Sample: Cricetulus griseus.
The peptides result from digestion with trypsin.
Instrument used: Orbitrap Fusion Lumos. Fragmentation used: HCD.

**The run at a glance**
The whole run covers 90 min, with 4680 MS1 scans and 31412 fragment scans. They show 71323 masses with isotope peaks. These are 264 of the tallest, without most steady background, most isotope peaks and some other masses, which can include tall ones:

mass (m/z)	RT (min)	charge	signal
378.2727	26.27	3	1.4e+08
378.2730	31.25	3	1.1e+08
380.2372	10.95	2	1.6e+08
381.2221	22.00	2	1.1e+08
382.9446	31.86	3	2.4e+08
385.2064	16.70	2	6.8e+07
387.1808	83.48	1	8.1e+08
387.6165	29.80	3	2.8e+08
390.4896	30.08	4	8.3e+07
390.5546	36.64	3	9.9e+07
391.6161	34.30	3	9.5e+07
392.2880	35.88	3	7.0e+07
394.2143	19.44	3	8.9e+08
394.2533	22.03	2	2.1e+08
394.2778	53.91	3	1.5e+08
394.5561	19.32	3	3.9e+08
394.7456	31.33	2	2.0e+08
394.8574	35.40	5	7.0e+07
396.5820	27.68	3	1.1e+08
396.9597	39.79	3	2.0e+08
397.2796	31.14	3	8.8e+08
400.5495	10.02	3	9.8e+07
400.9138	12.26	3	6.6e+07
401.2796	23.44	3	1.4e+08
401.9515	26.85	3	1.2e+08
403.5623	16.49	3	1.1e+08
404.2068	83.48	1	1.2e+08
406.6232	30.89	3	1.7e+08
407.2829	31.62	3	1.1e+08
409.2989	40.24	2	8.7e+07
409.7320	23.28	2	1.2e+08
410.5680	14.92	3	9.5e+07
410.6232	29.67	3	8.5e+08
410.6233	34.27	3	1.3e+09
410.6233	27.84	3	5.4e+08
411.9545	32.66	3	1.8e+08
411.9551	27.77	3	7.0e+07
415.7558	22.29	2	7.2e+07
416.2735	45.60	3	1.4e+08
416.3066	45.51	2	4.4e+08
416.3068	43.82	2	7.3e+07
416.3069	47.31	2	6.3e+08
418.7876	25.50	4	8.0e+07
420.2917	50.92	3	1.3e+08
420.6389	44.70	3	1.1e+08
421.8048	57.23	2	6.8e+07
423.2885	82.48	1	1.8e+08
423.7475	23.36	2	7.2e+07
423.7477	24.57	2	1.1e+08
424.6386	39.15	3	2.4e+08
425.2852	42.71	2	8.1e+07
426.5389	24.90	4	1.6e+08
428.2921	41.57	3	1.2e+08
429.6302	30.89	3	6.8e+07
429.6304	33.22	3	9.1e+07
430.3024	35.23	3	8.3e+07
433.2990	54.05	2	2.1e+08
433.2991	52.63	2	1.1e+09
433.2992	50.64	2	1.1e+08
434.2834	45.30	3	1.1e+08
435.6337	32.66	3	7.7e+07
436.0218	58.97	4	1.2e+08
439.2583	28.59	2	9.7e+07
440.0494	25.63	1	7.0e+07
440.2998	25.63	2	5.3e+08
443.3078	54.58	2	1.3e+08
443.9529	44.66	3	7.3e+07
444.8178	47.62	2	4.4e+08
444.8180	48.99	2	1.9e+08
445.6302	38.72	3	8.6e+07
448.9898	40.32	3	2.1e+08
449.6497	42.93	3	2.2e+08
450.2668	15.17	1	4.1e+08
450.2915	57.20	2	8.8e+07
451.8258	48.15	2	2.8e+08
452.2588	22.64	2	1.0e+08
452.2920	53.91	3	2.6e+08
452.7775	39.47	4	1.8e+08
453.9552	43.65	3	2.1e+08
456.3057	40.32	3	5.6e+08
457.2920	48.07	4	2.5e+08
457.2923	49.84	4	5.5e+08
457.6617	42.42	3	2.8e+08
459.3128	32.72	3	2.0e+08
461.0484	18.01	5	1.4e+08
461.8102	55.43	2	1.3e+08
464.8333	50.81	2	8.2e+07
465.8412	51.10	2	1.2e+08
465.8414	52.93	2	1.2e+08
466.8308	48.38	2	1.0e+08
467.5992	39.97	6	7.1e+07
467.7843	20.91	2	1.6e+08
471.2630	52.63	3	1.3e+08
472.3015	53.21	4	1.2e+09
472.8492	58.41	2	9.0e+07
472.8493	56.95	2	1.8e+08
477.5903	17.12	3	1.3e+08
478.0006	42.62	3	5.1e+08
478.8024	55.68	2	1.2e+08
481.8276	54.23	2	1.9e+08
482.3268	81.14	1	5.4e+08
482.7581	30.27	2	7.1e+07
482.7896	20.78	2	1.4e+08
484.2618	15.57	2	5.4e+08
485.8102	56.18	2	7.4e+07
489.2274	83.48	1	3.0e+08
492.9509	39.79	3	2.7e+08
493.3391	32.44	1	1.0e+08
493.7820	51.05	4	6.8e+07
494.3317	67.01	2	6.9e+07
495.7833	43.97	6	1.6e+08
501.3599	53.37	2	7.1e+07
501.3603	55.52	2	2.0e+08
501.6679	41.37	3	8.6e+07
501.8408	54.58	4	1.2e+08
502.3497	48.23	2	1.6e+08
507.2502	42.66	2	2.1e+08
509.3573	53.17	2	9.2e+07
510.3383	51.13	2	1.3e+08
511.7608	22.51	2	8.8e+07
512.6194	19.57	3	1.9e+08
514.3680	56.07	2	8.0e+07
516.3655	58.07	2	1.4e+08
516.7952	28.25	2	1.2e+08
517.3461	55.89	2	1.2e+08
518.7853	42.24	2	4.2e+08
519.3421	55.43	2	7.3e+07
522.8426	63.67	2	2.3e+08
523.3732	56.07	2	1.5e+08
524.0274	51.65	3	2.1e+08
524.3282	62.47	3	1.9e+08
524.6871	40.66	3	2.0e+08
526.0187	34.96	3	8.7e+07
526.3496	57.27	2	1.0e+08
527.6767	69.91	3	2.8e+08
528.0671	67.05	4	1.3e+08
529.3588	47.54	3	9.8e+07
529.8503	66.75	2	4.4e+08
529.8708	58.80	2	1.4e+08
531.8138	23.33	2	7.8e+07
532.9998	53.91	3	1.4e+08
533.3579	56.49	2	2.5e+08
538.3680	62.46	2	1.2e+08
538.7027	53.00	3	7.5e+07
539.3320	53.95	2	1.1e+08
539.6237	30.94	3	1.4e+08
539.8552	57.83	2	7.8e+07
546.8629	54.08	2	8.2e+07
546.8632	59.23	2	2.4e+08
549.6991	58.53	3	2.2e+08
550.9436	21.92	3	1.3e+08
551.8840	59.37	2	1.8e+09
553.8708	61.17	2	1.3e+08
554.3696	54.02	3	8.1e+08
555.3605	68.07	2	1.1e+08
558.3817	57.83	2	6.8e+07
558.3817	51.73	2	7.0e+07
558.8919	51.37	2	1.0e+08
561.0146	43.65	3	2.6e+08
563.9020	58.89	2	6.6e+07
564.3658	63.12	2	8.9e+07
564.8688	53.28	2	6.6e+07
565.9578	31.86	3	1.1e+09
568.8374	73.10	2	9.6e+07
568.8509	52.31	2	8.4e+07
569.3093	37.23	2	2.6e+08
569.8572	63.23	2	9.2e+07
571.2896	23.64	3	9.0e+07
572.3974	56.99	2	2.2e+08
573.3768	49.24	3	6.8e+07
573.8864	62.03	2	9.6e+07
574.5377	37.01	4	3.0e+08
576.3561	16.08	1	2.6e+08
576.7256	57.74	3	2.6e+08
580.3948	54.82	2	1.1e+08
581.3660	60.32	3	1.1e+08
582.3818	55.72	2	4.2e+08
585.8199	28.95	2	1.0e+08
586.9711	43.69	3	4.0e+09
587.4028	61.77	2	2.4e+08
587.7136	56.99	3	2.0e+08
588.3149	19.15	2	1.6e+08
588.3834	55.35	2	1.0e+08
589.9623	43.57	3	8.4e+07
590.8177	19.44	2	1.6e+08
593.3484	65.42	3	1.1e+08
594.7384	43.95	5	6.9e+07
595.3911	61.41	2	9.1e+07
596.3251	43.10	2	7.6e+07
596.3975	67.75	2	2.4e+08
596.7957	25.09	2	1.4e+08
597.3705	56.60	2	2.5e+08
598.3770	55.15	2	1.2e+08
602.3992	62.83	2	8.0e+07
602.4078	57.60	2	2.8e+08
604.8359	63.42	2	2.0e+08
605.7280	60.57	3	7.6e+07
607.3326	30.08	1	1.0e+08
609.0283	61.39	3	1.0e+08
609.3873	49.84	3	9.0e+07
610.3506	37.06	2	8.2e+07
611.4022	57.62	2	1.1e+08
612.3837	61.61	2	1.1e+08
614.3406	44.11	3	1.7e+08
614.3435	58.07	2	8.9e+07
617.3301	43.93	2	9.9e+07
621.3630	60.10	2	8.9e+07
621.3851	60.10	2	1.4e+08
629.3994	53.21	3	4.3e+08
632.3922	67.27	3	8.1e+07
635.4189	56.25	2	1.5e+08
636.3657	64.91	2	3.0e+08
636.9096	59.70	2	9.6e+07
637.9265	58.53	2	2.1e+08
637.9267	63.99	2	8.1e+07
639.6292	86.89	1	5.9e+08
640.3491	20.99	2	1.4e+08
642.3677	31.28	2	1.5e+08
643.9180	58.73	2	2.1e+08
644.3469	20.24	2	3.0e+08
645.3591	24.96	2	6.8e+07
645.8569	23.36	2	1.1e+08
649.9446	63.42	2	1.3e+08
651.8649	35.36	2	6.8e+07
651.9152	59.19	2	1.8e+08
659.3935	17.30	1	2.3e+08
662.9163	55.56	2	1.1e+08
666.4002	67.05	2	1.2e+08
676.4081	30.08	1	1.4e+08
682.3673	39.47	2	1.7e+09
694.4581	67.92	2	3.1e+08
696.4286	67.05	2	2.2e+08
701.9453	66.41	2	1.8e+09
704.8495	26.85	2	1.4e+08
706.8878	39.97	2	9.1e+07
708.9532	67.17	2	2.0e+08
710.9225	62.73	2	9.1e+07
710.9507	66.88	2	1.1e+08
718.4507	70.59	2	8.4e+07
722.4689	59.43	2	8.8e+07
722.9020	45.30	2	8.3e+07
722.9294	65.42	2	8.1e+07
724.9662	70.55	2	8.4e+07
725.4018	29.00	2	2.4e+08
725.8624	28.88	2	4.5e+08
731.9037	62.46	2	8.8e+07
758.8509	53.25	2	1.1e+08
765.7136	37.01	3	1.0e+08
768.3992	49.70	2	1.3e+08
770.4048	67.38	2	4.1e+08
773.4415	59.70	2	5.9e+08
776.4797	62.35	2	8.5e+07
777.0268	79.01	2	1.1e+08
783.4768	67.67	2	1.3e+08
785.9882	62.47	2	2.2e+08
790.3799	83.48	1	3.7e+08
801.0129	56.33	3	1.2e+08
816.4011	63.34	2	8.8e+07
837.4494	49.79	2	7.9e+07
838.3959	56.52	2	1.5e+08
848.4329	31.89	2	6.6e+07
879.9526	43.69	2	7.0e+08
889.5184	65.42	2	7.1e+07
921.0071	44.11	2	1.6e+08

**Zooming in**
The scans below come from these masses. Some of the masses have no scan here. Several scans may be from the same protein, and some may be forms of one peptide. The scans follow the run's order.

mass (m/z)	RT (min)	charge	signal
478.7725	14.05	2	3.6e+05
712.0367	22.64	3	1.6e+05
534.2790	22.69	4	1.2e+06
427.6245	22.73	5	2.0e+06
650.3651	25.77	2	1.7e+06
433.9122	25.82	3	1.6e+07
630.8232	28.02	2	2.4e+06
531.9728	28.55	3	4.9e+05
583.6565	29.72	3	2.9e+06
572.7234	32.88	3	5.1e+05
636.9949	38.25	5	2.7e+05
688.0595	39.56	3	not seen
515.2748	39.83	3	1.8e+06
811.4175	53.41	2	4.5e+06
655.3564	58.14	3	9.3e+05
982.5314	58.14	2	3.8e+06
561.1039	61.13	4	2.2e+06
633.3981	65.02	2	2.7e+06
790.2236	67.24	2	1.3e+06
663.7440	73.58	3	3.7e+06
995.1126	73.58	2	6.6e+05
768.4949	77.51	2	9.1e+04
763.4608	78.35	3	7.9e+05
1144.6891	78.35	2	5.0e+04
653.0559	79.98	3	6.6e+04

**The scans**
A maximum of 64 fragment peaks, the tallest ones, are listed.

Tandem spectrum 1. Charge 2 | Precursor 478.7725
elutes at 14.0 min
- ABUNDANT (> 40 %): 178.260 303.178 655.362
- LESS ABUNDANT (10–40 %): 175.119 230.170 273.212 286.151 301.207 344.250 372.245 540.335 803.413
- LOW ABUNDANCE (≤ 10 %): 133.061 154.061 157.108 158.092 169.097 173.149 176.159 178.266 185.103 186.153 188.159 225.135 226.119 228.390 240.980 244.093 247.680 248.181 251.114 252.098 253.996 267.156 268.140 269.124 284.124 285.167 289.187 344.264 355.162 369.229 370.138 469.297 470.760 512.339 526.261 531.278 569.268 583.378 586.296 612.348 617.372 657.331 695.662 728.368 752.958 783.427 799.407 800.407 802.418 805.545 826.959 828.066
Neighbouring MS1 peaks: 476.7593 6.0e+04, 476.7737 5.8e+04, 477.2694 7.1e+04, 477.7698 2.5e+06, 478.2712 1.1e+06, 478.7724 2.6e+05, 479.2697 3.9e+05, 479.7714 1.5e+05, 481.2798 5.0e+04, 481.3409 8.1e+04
Peptide: unknown
A peptide near this m/z would explain some peaks: [TMT6plex]-AAPADQR, 2+, precursor 479.27. Ions: y1 175.12, y2 303.18, b2 372.25, b3 469.30, b4 540.34, y5 586.30, b5 655.36, y6 657.33

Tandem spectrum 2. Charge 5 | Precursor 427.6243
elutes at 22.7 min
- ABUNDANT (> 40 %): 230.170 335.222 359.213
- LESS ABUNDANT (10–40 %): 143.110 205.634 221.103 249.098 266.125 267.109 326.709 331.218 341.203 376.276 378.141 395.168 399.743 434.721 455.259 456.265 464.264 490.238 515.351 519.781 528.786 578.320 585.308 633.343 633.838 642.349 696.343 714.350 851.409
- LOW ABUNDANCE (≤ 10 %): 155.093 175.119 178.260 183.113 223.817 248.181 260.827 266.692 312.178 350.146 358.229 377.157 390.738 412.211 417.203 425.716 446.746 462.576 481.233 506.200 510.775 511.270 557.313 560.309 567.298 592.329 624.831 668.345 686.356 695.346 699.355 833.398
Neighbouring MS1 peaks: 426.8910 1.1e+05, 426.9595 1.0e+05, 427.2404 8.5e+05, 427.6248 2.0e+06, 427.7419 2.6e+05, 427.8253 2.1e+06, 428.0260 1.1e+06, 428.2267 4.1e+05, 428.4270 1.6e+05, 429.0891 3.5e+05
Peptide: [TMT6plex]-EPEEHQVEEEHRK[TMT6plex] - 0.99
From: Golgi integral membrane protein 4 (Golim4, G3HQ97)
Labelled peaks:
* 230.17 = intact tag
* 359.21 = b1
* 335.22 = y3²⁺
* 331.22 = a1
* 464.26 = y5²⁺
* 714.35 = b4
* 376.28 = y1
* 528.79 = y6²⁺
* 519.78 = y6-H2O²⁺
* 578.32 = y7²⁺
* 249.10 = internal EH-H2O
* 399.74 = y4²⁺
* 696.34 = b4-H2O
* 490.24 = b6²⁺
* 642.35 = y8²⁺
* 633.84 = y8-NH3²⁺
* 585.31 = b3
* 456.27 = b2
* 267.11 = internal EH
* 455.26 = y5-H2O²⁺
* 633.34 = y8-H2O²⁺
* 851.41 = b5
* 326.71 = y3-NH3²⁺
* 266.13 = internal HQ
* 395.17 = internal EHQ
* 515.35 = y2-NH3
* 481.23 = b6-H2O²⁺
* 266.69 = y2²⁺
* 686.36 = a4
* 390.74 = y4-H2O²⁺
* 417.20 = b5-H2O²⁺
* 377.16 = internal EHQ-H2O
* 833.40 = b5-H2O
* 223.82 = y3³⁺
* 557.31 = a3
* 567.30 = b3-H2O

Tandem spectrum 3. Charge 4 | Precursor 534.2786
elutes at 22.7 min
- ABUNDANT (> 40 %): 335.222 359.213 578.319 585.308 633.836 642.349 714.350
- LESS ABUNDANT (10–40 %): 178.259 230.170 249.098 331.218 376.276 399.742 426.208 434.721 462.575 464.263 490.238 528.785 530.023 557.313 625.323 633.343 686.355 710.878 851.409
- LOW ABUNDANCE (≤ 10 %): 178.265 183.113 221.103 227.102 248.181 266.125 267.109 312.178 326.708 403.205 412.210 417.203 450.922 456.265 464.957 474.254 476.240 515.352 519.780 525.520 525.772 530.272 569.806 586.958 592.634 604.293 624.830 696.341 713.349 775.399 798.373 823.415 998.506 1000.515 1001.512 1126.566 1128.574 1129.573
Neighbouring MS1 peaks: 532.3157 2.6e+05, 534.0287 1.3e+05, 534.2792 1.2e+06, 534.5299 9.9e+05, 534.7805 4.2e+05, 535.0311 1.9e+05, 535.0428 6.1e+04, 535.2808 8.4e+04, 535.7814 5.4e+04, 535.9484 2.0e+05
Same neutral mass as scan 2, at another charge and at about the same time. Recurring here: scan 2's b6²⁺, y1, y3²⁺, y4²⁺, y5²⁺, y6²⁺, y7²⁺ and y8²⁺.
Peptide: [TMT6plex]-EPEEHQVEEEHRK[TMT6plex] - 0.99
From: Golgi integral membrane protein 4 (Golim4, G3HQ97)
Labelled peaks:
* 714.35 = b4
* 578.32 = y7²⁺
* 642.35 = y8²⁺
* 585.31 = b3
* 335.22 = y3²⁺
* 359.21 = b1
* 633.84 = y8-NH3²⁺
* 230.17 = intact tag
* 426.21 = b5²⁺
* 686.36 = a4
* 528.79 = y6²⁺
* 490.24 = b6²⁺
* 633.34 = y8-H2O²⁺
* 376.28 = y1
* 464.26 = y5²⁺
* 851.41 = b5
* 557.31 = a3
* 399.74 = y4²⁺
* 530.02 = precursor-NH3⁴⁺
* 710.88 = y9²⁺
* 331.22 = a1
* 249.10 = internal EH-H2O
* 530.27 = precursor-NH3⁴⁺ 13C
* 474.25 = y9³⁺
* 326.71 = y3-NH3²⁺
* 266.13 = internal HQ
* 592.63 = y12³⁺
* 456.27 = b2
* 823.42 = a5
* 267.11 = internal EH
* 775.40 = y10²⁺
* 569.81 = y7-NH3²⁺
* 227.10 = internal PE
* 519.78 = y6-H2O²⁺
* 515.35 = y2-NH3
* 417.20 = b5-H2O²⁺
* 696.34 = b4-H2O
* 604.29 = b8²⁺

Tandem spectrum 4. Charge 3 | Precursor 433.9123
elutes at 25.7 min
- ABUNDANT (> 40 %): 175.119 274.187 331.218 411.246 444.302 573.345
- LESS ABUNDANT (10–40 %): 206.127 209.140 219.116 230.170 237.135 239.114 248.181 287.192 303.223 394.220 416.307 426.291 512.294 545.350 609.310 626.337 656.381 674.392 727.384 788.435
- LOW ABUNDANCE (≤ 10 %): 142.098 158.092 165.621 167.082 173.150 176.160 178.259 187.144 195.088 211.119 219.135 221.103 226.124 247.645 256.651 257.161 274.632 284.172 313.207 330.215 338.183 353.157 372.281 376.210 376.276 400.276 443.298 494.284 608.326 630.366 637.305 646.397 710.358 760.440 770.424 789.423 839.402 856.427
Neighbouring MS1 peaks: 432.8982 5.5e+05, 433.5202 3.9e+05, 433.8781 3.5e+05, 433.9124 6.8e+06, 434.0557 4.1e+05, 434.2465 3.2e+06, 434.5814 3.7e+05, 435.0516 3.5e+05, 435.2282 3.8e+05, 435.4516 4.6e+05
Peptide: [TMT6plex]-TLETNTHVR - 0.99
From: Tropomodulin 3 (Tmod3, A0A8C2M4F0)
Labelled peaks:
* 444.30 = b2
* 331.22 = b1
* 573.35 = b3
* 274.19 = y2
* 175.12 = y1
* 411.25 = y3
* 230.17 = intact tag
* 512.29 = y4
* 416.31 = a2
* 206.13 = y3²⁺
* 545.35 = a3
* 626.34 = y5
* 303.22 = a1
* 674.39 = b4
* 656.38 = b4-H2O
* 609.31 = y5-NH3
* 239.11 = internal TH
* 727.38 = y6
* 788.44 = b5
* 394.22 = y3-NH3
* 237.14 = internal HV
* 426.29 = b2-H2O
* 209.14 = internal HV-CO
* 646.40 = a4
* 710.36 = y6-NH3
* 257.16 = y2-NH3
* 256.65 = y4²⁺
* 158.09 = y1-NH3
* 338.18 = internal THV
* 760.44 = a5
* 221.10 = internal TH-H2O
* 839.40 = y7-NH3
* 494.28 = y4-H2O
* 353.16 = internal NTH
* 770.42 = b5-H2O
* 856.43 = y7
* 247.65 = y4-H2O²⁺
* 211.12 = internal TH-CO
* 608.33 = y5-H2O

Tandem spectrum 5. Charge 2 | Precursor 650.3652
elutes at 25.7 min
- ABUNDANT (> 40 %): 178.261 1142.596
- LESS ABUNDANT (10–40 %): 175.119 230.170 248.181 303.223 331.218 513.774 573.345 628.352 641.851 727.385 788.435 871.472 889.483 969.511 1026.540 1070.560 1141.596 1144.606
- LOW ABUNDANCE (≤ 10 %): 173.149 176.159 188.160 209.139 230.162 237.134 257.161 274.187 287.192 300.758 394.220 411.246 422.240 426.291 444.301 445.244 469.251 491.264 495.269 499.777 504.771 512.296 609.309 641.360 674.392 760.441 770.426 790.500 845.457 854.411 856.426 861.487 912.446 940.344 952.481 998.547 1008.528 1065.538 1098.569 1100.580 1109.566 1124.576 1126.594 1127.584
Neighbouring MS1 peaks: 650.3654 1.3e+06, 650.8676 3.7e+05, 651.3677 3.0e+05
Same neutral mass as scan 4, in a different charge state and at about the same time. Recurring here: scan 4's b4, b5, y1, y2, y3, y4, y6 and y7.
Peptide: [TMT6plex]-TLETNTHVR - 0.99
From: Tropomodulin 3 (Tmod3, A0A8C2M4F0)
Labelled peaks:
* 889.48 = b6
* 175.12 = y1
* 230.17 = intact tag
* 788.44 = b5
* 969.51 = y8
* 641.85 = precursor-NH3²⁺
* 727.39 = y6
* 573.35 = b3
* 1026.54 = b7
* 331.22 = b1
* 871.47 = b6-H2O
* 513.77 = b7²⁺
* 303.22 = a1
* 856.43 = y7
* 674.39 = b4
* 641.36 = precursor-H2O²⁺
* 861.49 = a6
* 394.22 = y3-NH3
* 444.30 = b2
* 411.25 = y3
* 274.19 = y2
* 237.13 = internal HV
* 609.31 = y5-NH3
* 998.55 = a7
* 512.30 = y4
* 257.16 = y2-NH3
* 1008.53 = b7-H2O
* 209.14 = internal HV-CO
* 504.77 = b7-H2O²⁺
* 770.43 = b5-H2O
* 495.27 = y4-NH3
* 760.44 = a5
* 952.48 = y8-NH3
* 426.29 = b2-H2O

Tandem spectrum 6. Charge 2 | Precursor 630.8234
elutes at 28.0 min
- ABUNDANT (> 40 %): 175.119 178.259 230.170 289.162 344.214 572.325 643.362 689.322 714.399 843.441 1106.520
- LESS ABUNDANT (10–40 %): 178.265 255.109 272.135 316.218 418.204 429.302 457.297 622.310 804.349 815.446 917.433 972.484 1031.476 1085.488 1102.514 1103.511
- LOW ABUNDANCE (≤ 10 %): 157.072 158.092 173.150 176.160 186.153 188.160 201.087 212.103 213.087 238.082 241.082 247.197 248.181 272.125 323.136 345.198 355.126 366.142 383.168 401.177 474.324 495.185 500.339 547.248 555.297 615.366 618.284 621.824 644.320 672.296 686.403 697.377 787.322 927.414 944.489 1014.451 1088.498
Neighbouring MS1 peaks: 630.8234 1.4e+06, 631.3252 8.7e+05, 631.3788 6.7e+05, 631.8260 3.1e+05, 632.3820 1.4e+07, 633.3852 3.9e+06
Peptide: [TMT6plex]-NIDAAEENR - 0.99
From: Protein diaphanous homolog 2 (LOC100768845, A0A9J7GPI0)
Labelled peaks:
* 689.32 = y6
* 572.33 = b3
* 289.16 = y2
* 230.17 = intact tag
* 843.44 = b6
* 643.36 = b4
* 344.21 = b1
* 714.40 = b5
* 175.12 = y1
* 272.14 = y2-NH3
* 972.48 = b7
* 804.35 = y7
* 418.20 = y3
* 622.31 = precursor-NH3²⁺
* 457.30 = b2
* 917.43 = y8
* 429.30 = a2
* 316.22 = a1
* 815.45 = a6
* 158.09 = y1-NH3
* 686.40 = a5
* 787.32 = y7-NH3
* 672.30 = y6-NH3
* 618.28 = y5
* 944.49 = a7
* 201.09 = internal AE
* 401.18 = y3-NH3
* 547.25 = y4
* 555.30 = b3-NH3
* 697.38 = b5-NH3
* 615.37 = a4
* 272.13 = internal AAE

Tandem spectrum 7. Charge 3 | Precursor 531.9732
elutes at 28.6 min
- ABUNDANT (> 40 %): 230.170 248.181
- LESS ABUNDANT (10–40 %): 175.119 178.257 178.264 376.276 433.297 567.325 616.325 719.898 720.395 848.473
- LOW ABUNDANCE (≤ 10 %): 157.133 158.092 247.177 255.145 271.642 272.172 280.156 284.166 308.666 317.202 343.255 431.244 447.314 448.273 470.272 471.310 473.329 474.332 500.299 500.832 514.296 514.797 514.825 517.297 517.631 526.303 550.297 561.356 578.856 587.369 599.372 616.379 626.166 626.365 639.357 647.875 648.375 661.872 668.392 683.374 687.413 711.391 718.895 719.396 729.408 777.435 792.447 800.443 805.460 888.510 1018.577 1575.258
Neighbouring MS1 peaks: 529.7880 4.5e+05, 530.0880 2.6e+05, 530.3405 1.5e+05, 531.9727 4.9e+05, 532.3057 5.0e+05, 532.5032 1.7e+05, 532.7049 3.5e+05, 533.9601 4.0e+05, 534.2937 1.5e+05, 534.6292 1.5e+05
Peptide: [TMT6plex]-SNQGLAARPPTPR - 0.99
From: Protein strawberry notch homolog 2 (H671_5g15057, A0A061I522)
Labelled peaks:
* 230.17 = intact tag
* 567.33 = y5
* 616.33 = b4
* 175.12 = y1
* 848.47 = y8-NH3
* 729.41 = b5
* 255.15 = y2-NH3
* 272.17 = y2
* 514.80 = b8²⁺ 13C
* 514.30 = b8²⁺
* 431.24 = b2
* 639.36 = y12²⁺
* 661.87 = b11²⁺
* 800.44 = b6
* 284.17 = y5²⁺
* 470.27 = y4
* 158.09 = y1-NH3
* 1018.58 = y10-NH3
* 550.30 = y5-NH3
* 777.44 = y7-NH3
* 317.20 = b1

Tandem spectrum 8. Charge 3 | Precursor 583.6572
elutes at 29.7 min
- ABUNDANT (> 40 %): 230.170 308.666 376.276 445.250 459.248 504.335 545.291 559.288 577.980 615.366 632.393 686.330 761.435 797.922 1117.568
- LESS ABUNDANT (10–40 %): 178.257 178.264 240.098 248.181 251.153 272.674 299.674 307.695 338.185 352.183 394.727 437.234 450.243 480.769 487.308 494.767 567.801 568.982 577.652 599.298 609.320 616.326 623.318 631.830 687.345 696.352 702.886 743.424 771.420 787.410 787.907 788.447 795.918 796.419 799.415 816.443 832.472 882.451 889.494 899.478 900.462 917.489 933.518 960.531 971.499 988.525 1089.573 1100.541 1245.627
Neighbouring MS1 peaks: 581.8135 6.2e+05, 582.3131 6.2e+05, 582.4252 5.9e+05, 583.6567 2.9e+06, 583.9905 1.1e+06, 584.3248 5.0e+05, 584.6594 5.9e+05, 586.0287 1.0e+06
Peptide: [TMT6plex]-DRDSLTAEQQK[TMT6plex] - 0.99
From: Lysophospholipid acyltransferase 5 (I79_001429, G3GUQ8)
Labelled peaks:
* 376.28 = y1
* 504.34 = y2
* 230.17 = intact tag
* 559.29 = b8²⁺
* 577.98 = precursor-NH3³⁺
* 632.39 = y3
* 615.37 = y3-NH3
* 686.33 = b4-NH3
* 308.67 = b3²⁺
* 761.44 = y4
* 459.25 = b6²⁺
* 1117.57 = b8
* 832.47 = y5
* 494.77 = b7²⁺
* 487.31 = y2-NH3
* 577.65 = precursor-H2O³⁺
* 623.32 = b9²⁺
* 799.42 = b5-NH3
* 1089.57 = a8
* 599.30 = b3-NH3
* 450.24 = b6-H2O²⁺
* 960.53 = a7
* 352.18 = b4²⁺
* 900.46 = b6-NH3
* 988.53 = b7
* 743.42 = y4-H2O
* 917.49 = b6
* 1245.63 = b9
* 933.52 = y6
* 687.35 = b10²⁺
* 616.33 = b3
* 971.50 = b7-NH3
* 251.15 = b2²⁺
* 816.44 = b5
* 1100.54 = b8-NH3
* 889.49 = a6
* 788.45 = a5
* 702.89 = y10²⁺
* 899.48 = b6-H2O

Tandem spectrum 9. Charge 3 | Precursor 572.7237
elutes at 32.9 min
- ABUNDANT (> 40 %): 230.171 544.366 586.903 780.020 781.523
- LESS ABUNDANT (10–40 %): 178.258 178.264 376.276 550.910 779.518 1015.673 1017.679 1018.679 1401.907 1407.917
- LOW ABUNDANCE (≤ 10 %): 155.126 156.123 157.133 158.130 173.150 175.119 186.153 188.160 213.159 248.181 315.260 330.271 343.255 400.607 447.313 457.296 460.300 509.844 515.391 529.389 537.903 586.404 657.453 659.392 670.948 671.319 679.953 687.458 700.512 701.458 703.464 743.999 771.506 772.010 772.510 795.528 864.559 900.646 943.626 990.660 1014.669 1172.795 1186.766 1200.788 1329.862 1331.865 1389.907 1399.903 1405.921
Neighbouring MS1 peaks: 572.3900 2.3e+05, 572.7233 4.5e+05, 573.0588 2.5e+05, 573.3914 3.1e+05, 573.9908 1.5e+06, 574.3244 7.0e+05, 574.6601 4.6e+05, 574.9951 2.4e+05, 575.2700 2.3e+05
Peptide: [TMT6plex]-IK[TMT6plex]K[TMT6plex]DPAK[TMT6plex] - 0.99
From: Alpha-1,4 glucan phosphorylase (Pygb, A0A3L7HE11)
Labelled peaks:
* 586.90 = b4²⁺
* 544.37 = y3
* 230.17 = intact tag
* 376.28 = y1
* 447.31 = y2
* 529.39 = b3²⁺
* 687.46 = y6²⁺
* 315.26 = a1
* 670.95 = b6²⁺
* 343.26 = b1
* 659.39 = y4
* 1172.80 = b4
* 700.51 = b2

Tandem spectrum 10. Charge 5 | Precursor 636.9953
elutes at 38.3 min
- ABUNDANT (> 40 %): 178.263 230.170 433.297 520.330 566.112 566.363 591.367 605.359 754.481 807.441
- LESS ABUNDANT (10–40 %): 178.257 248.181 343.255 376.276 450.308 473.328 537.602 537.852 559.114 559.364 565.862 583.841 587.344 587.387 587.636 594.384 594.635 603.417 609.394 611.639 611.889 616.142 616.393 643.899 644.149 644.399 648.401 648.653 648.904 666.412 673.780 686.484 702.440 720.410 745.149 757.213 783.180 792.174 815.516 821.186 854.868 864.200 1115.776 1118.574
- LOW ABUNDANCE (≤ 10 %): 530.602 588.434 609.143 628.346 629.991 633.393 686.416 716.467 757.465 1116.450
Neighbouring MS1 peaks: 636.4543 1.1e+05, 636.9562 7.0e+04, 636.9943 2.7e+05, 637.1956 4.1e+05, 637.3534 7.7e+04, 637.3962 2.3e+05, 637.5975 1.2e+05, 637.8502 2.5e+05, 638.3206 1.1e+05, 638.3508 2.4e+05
Peptide: [TMT6plex]-IQAK[TMT6plex]PK[TMT6plex]PK[TMT6plex]PNQNLSEASGK[TMT6plex] - 0.99
From: Synaptopodin isoform X2 (Synpo, A0A9J7JG81)
Labelled peaks:
* 520.33 = y3
* 433.30 = y2
* 230.17 = intact tag
* 591.37 = y4
* 754.48 = b12³⁺
* 807.44 = y6
* 720.41 = y5
* 376.28 = y1
* 821.19 = b14³⁺
* 864.20 = b15³⁺
* 666.41 = internal PK[TMT6plex]PN
* 343.26 = b1
* 792.17 = b13³⁺
* 603.42 = b8³⁺
* 450.31 = b4²⁺
* 673.78 = b10³⁺
* 716.47 = b11³⁺
* 633.39 = precursor-H2O⁵⁺

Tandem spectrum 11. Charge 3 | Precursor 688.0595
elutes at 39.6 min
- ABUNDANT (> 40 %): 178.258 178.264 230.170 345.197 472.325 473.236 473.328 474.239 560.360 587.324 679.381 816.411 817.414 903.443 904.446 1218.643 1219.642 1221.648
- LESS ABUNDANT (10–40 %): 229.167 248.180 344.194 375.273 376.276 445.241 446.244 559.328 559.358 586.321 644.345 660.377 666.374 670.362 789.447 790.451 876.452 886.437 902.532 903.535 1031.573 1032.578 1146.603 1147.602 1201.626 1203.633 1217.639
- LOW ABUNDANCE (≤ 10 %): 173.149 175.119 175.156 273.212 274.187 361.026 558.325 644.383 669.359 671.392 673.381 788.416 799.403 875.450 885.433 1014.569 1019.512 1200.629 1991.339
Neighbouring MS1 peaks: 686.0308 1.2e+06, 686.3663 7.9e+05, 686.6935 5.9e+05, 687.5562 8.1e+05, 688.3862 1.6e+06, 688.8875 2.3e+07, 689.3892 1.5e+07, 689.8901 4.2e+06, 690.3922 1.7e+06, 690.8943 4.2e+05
Peptide: no confident match
A peptide near this m/z would explain some peaks: [TMT6plex]-DELTESPK[TMT6plex], 2+, precursor 688.89. Ions: y1 376.28, y2 473.33, b2 474.24, y3 560.36, b3 587.32, y5 790.45, b5 817.41, y6 903.54, b6 904.45, y7 1032.58

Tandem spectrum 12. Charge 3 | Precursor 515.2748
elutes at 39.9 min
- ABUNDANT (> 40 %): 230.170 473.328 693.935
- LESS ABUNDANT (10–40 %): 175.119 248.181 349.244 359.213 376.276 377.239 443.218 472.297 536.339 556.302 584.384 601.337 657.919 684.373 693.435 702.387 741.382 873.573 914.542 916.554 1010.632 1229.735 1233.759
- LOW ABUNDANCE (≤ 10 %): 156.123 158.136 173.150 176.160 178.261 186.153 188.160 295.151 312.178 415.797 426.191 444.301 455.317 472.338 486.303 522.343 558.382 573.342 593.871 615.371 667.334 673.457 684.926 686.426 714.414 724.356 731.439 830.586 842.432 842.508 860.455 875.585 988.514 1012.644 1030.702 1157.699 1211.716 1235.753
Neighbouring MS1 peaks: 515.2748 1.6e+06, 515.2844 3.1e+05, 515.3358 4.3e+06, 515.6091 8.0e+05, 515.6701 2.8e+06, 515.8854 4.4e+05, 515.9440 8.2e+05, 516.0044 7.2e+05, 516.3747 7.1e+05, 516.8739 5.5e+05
Peptide: [TMT6plex]-EIETTGQIMHR - 0.99
From: Nipped-B protein (Nipbl, A0A8C2N1I0)
Labelled peaks:
* 230.17 = intact tag
* 601.34 = b3
* 472.30 = b2
* 443.22 = y3
* 359.21 = b1
* 741.38 = y6
* 556.30 = y4
* 175.12 = y1
* 702.39 = b4
* 312.18 = y2
* 842.43 = y7
* 573.34 = a3
* 724.36 = y6-NH3
* 295.15 = y2-NH3
* 444.30 = a2
* 860.46 = b6
* 988.51 = b7
* 426.19 = y3-NH3
* 667.33 = y5-NH3

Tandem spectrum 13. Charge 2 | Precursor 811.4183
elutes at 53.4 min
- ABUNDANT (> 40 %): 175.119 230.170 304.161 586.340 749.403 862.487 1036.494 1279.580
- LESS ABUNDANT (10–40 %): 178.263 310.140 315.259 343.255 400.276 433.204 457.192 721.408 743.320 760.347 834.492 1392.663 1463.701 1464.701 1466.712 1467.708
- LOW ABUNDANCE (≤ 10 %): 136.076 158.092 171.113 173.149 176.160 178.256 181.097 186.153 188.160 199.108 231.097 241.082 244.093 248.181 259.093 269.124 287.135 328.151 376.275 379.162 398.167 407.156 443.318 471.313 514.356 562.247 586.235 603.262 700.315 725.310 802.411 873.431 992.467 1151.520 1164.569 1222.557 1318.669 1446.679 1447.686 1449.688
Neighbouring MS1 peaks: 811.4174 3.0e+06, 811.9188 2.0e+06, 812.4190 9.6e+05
Peptide: [TMT6plex]-IGADYIPTEEER - 0.99
From: OCIA domain-containing protein 1 (Ociad1, G3IEB4)
Labelled peaks:
* 230.17 = intact tag
* 586.34 = b4
* 1036.49 = y8
* 749.40 = b5
* 1279.58 = y11
* 862.49 = b6
* 175.12 = y1
* 304.16 = y2
* 760.35 = y6
* 315.26 = a1
* 343.26 = b1
* 743.32 = y6-NH3
* 433.20 = y3
* 834.49 = a6
* 721.41 = a5
* 400.28 = b2
* 457.19 = internal PTEE
* 310.14 = internal PTE-H2O
* 471.31 = b3
* 1151.52 = y9
* 328.15 = internal PTE
* 586.24 = internal PTEEE
* 873.43 = y7
* 199.11 = internal PT
* 136.08 = immonium Y
* 443.32 = a3
* 802.41 = precursor-H2O²⁺
* 158.09 = y1-NH3
* 1222.56 = y10
* 407.16 = internal GADY
* 181.10 = internal PT-H2O
* 259.09 = internal EE
* 562.25 = y4
* 287.14 = y2-NH3
* 1318.67 = b10
* 241.08 = internal EE-H2O
* 244.09 = internal GAD
* 231.10 = internal TE
* 171.11 = internal PT-CO

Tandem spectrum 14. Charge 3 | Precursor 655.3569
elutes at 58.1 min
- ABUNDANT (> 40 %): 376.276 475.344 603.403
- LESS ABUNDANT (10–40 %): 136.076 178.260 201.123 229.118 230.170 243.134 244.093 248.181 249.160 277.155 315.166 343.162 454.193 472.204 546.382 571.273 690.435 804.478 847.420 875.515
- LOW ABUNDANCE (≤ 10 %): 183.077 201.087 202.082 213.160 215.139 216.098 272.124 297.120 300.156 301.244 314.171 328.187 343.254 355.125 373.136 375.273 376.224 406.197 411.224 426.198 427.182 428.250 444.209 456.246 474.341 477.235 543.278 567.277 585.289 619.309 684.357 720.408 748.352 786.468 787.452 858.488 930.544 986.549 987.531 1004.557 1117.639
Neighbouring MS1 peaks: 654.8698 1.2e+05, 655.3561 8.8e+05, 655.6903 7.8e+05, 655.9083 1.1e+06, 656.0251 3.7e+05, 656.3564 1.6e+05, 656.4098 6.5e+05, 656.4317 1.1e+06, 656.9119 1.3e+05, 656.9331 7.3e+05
Peptide: VEAGDVIYIEANSGAVK[TMT6plex] - 0.99
From: RuvB-like helicase (Ruvbl1, G3HIC5)
Labelled peaks:
* 376.28 = y1
* 475.34 = y2
* 603.40 = y4
* 230.17 = intact tag
* 229.12 = b2
* 690.44 = y5
* 201.12 = a2
* 136.08 = immonium Y
* 546.38 = y3
* 249.16 = internal IY-CO
* 804.48 = y6
* 277.16 = internal IY
* 472.20 = b5
* 454.19 = b5-H2O
* 244.09 = internal AGD
* 343.16 = internal AGDV
* 243.13 = internal IE
* 847.42 = b8
* 315.17 = internal SGAV
* 571.27 = b6
* 875.52 = y7
* 684.36 = b7
* 787.45 = y6-NH3
* 1004.56 = y8
* 987.53 = y8-NH3
* 858.49 = y7-NH3
* 183.08 = internal EA-H2O
* 373.14 = internal EAGD
* 272.12 = internal GDV
* 213.16 = internal VI
* 300.16 = b3
* 406.20 = internal YIE
* 202.08 = internal NS
* 543.28 = a6
* 477.24 = internal YIEA
* 215.14 = internal IE-CO
* 786.47 = y6-H2O
* 216.10 = internal SGA
* 444.21 = a5
* 1117.64 = y9
* 376.22 = internal VIY
* 328.19 = internal DVI
* 986.55 = y8-H2O
* 314.17 = internal IEA
* 201.09 = internal EA

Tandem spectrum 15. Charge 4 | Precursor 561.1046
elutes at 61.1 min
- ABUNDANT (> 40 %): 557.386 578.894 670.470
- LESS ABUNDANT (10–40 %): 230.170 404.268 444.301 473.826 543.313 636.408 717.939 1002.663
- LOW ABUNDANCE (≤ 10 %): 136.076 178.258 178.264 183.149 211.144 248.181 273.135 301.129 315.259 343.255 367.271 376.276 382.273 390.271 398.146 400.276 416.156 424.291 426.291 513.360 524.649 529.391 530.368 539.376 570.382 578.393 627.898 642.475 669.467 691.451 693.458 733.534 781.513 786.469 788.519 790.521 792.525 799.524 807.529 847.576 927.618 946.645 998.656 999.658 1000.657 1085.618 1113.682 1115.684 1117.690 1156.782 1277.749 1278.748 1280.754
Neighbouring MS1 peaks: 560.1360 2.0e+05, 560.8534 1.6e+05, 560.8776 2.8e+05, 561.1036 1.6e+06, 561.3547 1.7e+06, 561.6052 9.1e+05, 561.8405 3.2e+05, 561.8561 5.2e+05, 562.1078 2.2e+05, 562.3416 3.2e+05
Peptide: [TMT6plex]-LTLLHYDPIVNK[TMT6plex]K[TMT6plex] - 0.99
From: Large ribosomal subunit protein bL33m (Mrpl33, A0A8C2N140)
Labelled peaks:
* 578.89 = y6²⁺
* 670.47 = b4
* 557.39 = b3
* 473.83 = y4²⁺
* 636.41 = y7²⁺
* 444.30 = b2
* 543.31 = b7²⁺
* 230.17 = intact tag
* 717.94 = y8²⁺
* 404.27 = b5²⁺
* 530.37 = y5²⁺
* 847.58 = y3
* 424.29 = y3²⁺
* 642.48 = a4
* 376.28 = y1
* 416.16 = internal HYD
* 343.26 = b1
* 946.65 = y4
* 529.39 = a3
* 183.15 = internal PI-CO
* 136.08 = immonium Y
* 807.53 = b5
* 539.38 = b3-H2O
* 273.14 = internal HY-CO
* 301.13 = internal HY
* 211.14 = internal PI
* 1085.62 = b7
* 315.26 = a1
* 570.38 = y6-NH3²⁺
* 1156.78 = y6
* 786.47 = y9²⁺
* 426.29 = b2-H2O
* 524.65 = y9³⁺
* 367.27 = y2²⁺
* 733.53 = y2
* 1278.75 = b9-H2O 13C
* 781.51 = internal PIVNK[TMT6plex]
* 627.90 = y7-NH3²⁺
* 1277.75 = b9-H2O

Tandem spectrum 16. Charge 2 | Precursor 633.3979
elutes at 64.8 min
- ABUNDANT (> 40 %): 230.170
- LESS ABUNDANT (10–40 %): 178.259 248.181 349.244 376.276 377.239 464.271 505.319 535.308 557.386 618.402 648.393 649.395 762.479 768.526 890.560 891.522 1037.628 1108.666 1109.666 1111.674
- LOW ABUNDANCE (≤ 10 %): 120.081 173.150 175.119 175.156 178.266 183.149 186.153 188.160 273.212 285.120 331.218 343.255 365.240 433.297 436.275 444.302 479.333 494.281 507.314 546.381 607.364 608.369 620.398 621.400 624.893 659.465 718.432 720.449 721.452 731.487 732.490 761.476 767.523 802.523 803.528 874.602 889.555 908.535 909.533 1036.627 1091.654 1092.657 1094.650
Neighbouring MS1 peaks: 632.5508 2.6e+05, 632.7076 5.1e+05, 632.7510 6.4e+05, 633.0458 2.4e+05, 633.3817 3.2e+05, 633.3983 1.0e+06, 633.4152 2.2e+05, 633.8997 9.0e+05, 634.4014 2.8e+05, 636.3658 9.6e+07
Peptide: [TMT6plex]-FSALLEK[TMT6plex] - 0.99
From: Alpha-1,4 glucan phosphorylase (Pygb, A0A3L7HE11)
Labelled peaks:
* 230.17 = intact tag
* 376.28 = y1
* 648.39 = b4
* 535.31 = b3
* 377.24 = b1
* 505.32 = y2
* 618.40 = y3
* 349.24 = a1
* 464.27 = b2
* 761.48 = b5
* 889.56 = y6
* 120.08 = immonium F
* 731.49 = y4
* 507.31 = a3
* 436.28 = a2
* 620.40 = a4
* 802.52 = y5

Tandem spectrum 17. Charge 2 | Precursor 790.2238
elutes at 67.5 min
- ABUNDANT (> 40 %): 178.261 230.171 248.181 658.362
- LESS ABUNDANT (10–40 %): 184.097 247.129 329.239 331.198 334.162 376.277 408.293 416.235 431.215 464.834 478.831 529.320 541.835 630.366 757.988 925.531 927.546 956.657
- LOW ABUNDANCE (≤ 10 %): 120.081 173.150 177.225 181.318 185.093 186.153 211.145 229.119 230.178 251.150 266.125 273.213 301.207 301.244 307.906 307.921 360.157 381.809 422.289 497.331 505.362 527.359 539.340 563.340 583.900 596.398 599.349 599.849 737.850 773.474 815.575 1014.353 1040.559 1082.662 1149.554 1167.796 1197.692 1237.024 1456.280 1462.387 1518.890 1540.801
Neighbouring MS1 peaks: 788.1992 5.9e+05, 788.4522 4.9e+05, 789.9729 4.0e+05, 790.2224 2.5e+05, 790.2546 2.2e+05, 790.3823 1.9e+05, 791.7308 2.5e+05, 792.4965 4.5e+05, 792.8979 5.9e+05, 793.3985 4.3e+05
Peptide: no reliable match

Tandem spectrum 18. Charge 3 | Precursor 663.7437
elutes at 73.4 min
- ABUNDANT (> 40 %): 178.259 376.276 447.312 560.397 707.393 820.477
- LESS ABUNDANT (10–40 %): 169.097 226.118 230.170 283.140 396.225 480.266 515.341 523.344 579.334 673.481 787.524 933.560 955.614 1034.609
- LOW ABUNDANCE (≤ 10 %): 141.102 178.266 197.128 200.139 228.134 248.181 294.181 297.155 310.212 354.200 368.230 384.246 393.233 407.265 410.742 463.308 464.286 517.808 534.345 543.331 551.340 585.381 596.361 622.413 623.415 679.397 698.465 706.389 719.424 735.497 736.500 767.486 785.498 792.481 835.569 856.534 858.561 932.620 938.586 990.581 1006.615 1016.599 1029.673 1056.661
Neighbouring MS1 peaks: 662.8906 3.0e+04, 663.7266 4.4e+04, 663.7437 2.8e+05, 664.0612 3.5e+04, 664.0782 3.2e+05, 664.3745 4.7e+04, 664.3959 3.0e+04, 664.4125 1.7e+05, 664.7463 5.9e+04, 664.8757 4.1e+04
Peptide: [TMT6plex]-YSVQLLTPANLLAK[TMT6plex] - 0.99
From: RuvB-like helicase (Ruvbl1, G3HIC5)
Labelled peaks:
* 707.39 = b4
* 820.48 = b5
* 447.31 = y2
* 560.40 = y3
* 376.28 = y1
* 579.33 = b3
* 933.56 = b6
* 283.14 = internal PAN
* 955.61 = y7
* 230.17 = intact tag
* 1034.61 = b7
* 480.27 = b2
* 787.52 = y5
* 396.23 = internal PANL
* 169.10 = internal PA
* 673.48 = y4
* 792.48 = a5
* 1016.60 = b7-H2O
* 858.56 = y6
* 585.38 = y9²⁺
* 141.10 = internal PA-CO
* 679.40 = a4
* 393.23 = b1
* 938.59 = y7-NH3
* 1006.62 = a7
* 200.14 = internal VQ-CO
* 228.13 = internal VQ
* 551.34 = a3
* 1056.66 = y8

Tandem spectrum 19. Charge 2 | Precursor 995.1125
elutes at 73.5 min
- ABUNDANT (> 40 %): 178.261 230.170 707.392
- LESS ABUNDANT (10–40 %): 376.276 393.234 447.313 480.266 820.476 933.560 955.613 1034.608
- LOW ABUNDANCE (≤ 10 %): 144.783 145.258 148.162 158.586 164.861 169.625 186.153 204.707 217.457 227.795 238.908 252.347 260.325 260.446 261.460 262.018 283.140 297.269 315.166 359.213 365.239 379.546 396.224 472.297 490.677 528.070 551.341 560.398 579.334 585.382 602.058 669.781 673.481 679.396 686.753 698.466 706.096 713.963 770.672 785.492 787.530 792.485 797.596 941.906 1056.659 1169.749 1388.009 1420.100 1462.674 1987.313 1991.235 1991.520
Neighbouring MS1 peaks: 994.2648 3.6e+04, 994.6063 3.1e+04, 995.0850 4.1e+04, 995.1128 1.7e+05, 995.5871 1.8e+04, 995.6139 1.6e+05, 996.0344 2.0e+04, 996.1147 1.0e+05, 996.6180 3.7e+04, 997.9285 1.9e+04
Same neutral mass as scan 18, at another charge and at about the same time. Shared peaks include scan 18's y1, y2, y3, y4, y5, y7, y8 and y9²⁺.
Peptide: [TMT6plex]-YSVQLLTPANLLAK[TMT6plex] - 0.99
From: RuvB-like helicase (Ruvbl1, G3HIC5)
Labelled peaks:
* 230.17 = intact tag
* 707.39 = b4
* 820.48 = b5
* 955.61 = y7
* 480.27 = b2
* 376.28 = y1
* 933.56 = b6
* 1034.61 = b7
* 393.23 = b1
* 447.31 = y2
* 579.33 = b3
* 673.48 = y4
* 679.40 = a4
* 560.40 = y3
* 1056.66 = y8
* 283.14 = internal PAN
* 1169.75 = y9
* 585.38 = y9²⁺
* 551.34 = a3
* 792.49 = a5
* 365.24 = a1
* 787.53 = y5
* 396.22 = internal PANL
* 315.17 = internal SVQ

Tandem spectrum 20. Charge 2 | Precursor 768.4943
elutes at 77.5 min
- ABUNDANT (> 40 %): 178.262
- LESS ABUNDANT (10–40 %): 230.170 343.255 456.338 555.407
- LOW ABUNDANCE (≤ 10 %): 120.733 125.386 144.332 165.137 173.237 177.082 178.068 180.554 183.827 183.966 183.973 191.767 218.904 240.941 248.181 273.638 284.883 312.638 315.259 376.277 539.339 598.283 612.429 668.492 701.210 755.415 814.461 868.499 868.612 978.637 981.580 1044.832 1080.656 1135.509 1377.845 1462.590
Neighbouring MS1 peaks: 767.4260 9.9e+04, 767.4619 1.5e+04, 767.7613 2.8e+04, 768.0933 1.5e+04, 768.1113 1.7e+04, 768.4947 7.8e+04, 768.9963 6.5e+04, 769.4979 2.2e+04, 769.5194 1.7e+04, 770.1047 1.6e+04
Peptide: [TMT6plex]-LIVLLSEYK[TMT6plex] - 0.99
From: Mitotic checkpoint serine/threonine-protein kinase BUB1 (Bub1, A0A8C2QEB8)
Labelled peaks:
* 230.17 = intact tag
* 456.34 = b2
* 555.41 = b3
* 343.26 = b1
* 668.49 = b4
* 539.34 = y2
* 315.26 = a1
* 1080.66 = y7
* 868.50 = y5
* 755.42 = y4
* 376.28 = y1
* 981.58 = y6
* 868.61 = b6

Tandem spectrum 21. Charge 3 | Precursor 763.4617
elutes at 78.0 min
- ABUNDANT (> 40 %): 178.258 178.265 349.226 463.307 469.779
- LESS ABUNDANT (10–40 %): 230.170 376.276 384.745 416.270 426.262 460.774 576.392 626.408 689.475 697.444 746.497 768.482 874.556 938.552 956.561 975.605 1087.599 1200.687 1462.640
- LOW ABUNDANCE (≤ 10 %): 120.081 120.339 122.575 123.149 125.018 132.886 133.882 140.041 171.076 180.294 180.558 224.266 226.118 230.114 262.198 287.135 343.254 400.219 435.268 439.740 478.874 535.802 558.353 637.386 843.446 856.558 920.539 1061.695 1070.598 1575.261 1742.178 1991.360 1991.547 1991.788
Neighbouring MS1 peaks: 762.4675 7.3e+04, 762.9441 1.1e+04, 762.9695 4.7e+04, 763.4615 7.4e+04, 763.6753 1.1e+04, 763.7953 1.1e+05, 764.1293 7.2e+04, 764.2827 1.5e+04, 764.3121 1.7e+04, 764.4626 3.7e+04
Peptide: [TMT6plex]-SVPLAATSMLITQGLISK[TMT6plex] - 0.99
From: OCIA domain-containing protein 1 (Ociad1, G3IEB4)
Labelled peaks:
* 463.31 = y2
* 576.39 = y3
* 376.28 = y1
* 746.50 = y5
* 697.44 = b5
* 938.55 = b8-H2O
* 626.41 = b4
* 230.17 = intact tag
* 416.27 = b2
* 768.48 = b6
* 1200.69 = b10
* 975.61 = y7
* 874.56 = y6
* 956.56 = b8
* 689.48 = y4
* 1087.60 = b9
* 287.14 = internal TQG
* 400.22 = internal ITQG
* 230.11 = internal TQ

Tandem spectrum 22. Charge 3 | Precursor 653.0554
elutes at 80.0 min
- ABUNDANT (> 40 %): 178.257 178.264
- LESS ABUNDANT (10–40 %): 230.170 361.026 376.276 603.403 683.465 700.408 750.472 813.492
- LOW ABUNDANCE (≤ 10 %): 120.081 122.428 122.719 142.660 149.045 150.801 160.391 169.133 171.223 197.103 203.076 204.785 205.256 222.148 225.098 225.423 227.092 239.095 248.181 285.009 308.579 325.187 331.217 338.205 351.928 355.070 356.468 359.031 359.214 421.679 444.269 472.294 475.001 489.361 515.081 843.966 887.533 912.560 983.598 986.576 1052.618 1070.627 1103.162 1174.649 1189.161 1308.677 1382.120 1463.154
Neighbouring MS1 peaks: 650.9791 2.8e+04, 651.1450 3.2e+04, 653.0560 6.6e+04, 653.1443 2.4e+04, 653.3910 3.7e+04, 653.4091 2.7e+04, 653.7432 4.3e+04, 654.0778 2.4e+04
Peptide: [TMT6plex]-ELLDLVASHFNLK[TMT6plex] - 0.99
From: FERM domain containing 4B (Frmd4b, A0A8C2MPW0)
Labelled peaks:
* 700.41 = b4
* 813.49 = b5
* 750.47 = y4
* 603.40 = y3
* 376.28 = y1
* 230.17 = intact tag
* 912.56 = b6
* 983.60 = b7
* 489.36 = y2
* 1052.62 = b8-H2O
* 444.27 = y5²⁺
* 887.53 = y5
* 472.29 = b2
* 1070.63 = b8
* 359.21 = b1
* 331.22 = a1
* 120.08 = immonium F

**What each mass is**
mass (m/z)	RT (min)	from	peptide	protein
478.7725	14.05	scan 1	unknown	-
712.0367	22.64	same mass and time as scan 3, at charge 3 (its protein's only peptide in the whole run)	[TMT6plex]-EPEEHQVEEEHRK[TMT6plex]	Golim4 (rests on one peptide)
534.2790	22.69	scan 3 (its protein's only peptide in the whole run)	[TMT6plex]-EPEEHQVEEEHRK[TMT6plex]	Golim4 (rests on one peptide)
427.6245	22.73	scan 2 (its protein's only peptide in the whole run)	[TMT6plex]-EPEEHQVEEEHRK[TMT6plex]	Golim4 (rests on one peptide)
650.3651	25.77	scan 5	[TMT6plex]-TLETNTHVR	Tmod3
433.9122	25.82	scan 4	[TMT6plex]-TLETNTHVR	Tmod3
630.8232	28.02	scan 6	[TMT6plex]-NIDAAEENR	Protein diaphanous homolog 2 (A0A9J7GPI0)
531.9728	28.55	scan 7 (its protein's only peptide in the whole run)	[TMT6plex]-SNQGLAARPPTPR	Protein strawberry notch homolog 2 (A0A061I522) (rests on one peptide)
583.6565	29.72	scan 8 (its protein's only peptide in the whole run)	[TMT6plex]-DRDSLTAEQQK[TMT6plex]	Lysophospholipid acyltransferase 5 (G3GUQ8) (rests on one peptide)
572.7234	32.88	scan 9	[TMT6plex]-IK[TMT6plex]K[TMT6plex]DPAK[TMT6plex]	Pygb
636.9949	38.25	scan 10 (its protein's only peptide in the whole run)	[TMT6plex]-IQAK[TMT6plex]PK[TMT6plex]PK[TMT6plex]PNQNLSEASGK[TMT6plex]	Synpo (rests on one peptide)
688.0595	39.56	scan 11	unknown	-
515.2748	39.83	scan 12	[TMT6plex]-EIETTGQIMHR	Nipbl
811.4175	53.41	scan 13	[TMT6plex]-IGADYIPTEEER	Ociad1
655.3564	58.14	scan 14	VEAGDVIYIEANSGAVK[TMT6plex]	Ruvbl1
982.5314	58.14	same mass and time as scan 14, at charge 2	VEAGDVIYIEANSGAVK[TMT6plex]	Ruvbl1
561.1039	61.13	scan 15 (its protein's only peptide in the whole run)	[TMT6plex]-LTLLHYDPIVNK[TMT6plex]K[TMT6plex]	Mrpl33 (rests on one peptide)
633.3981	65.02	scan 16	[TMT6plex]-FSALLEK[TMT6plex]	Pygb
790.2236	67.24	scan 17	unknown	-
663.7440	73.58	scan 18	[TMT6plex]-YSVQLLTPANLLAK[TMT6plex]	Ruvbl1
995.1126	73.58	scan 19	[TMT6plex]-YSVQLLTPANLLAK[TMT6plex]	Ruvbl1
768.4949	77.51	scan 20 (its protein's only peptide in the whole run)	[TMT6plex]-LIVLLSEYK[TMT6plex]	Bub1 (rests on one peptide)
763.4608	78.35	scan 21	[TMT6plex]-SVPLAATSMLITQGLISK[TMT6plex]	Ociad1
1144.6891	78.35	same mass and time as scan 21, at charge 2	[TMT6plex]-SVPLAATSMLITQGLISK[TMT6plex]	Ociad1
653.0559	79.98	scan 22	[TMT6plex]-ELLDLVASHFNLK[TMT6plex]	Frmd4b

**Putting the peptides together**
- Scans 9 and 16: 2 peptides of Alpha-1,4 glucan phosphorylase (Pygb, A0A3L7HE11). These scans cover residues 546-552 and 591-597 of its 843 residues.
- Scans 13 and 21: 2 peptides of OCIA domain-containing protein 1 (Ociad1, G3IEB4). These scans cover residues 21-32 and 47-64 of its 247 residues.
- Scans 14, 18 and 19: 2 peptides of RuvB-like helicase (Ruvbl1, G3HIC5). These scans cover residues 185-201 and 405-418 of its 456 residues.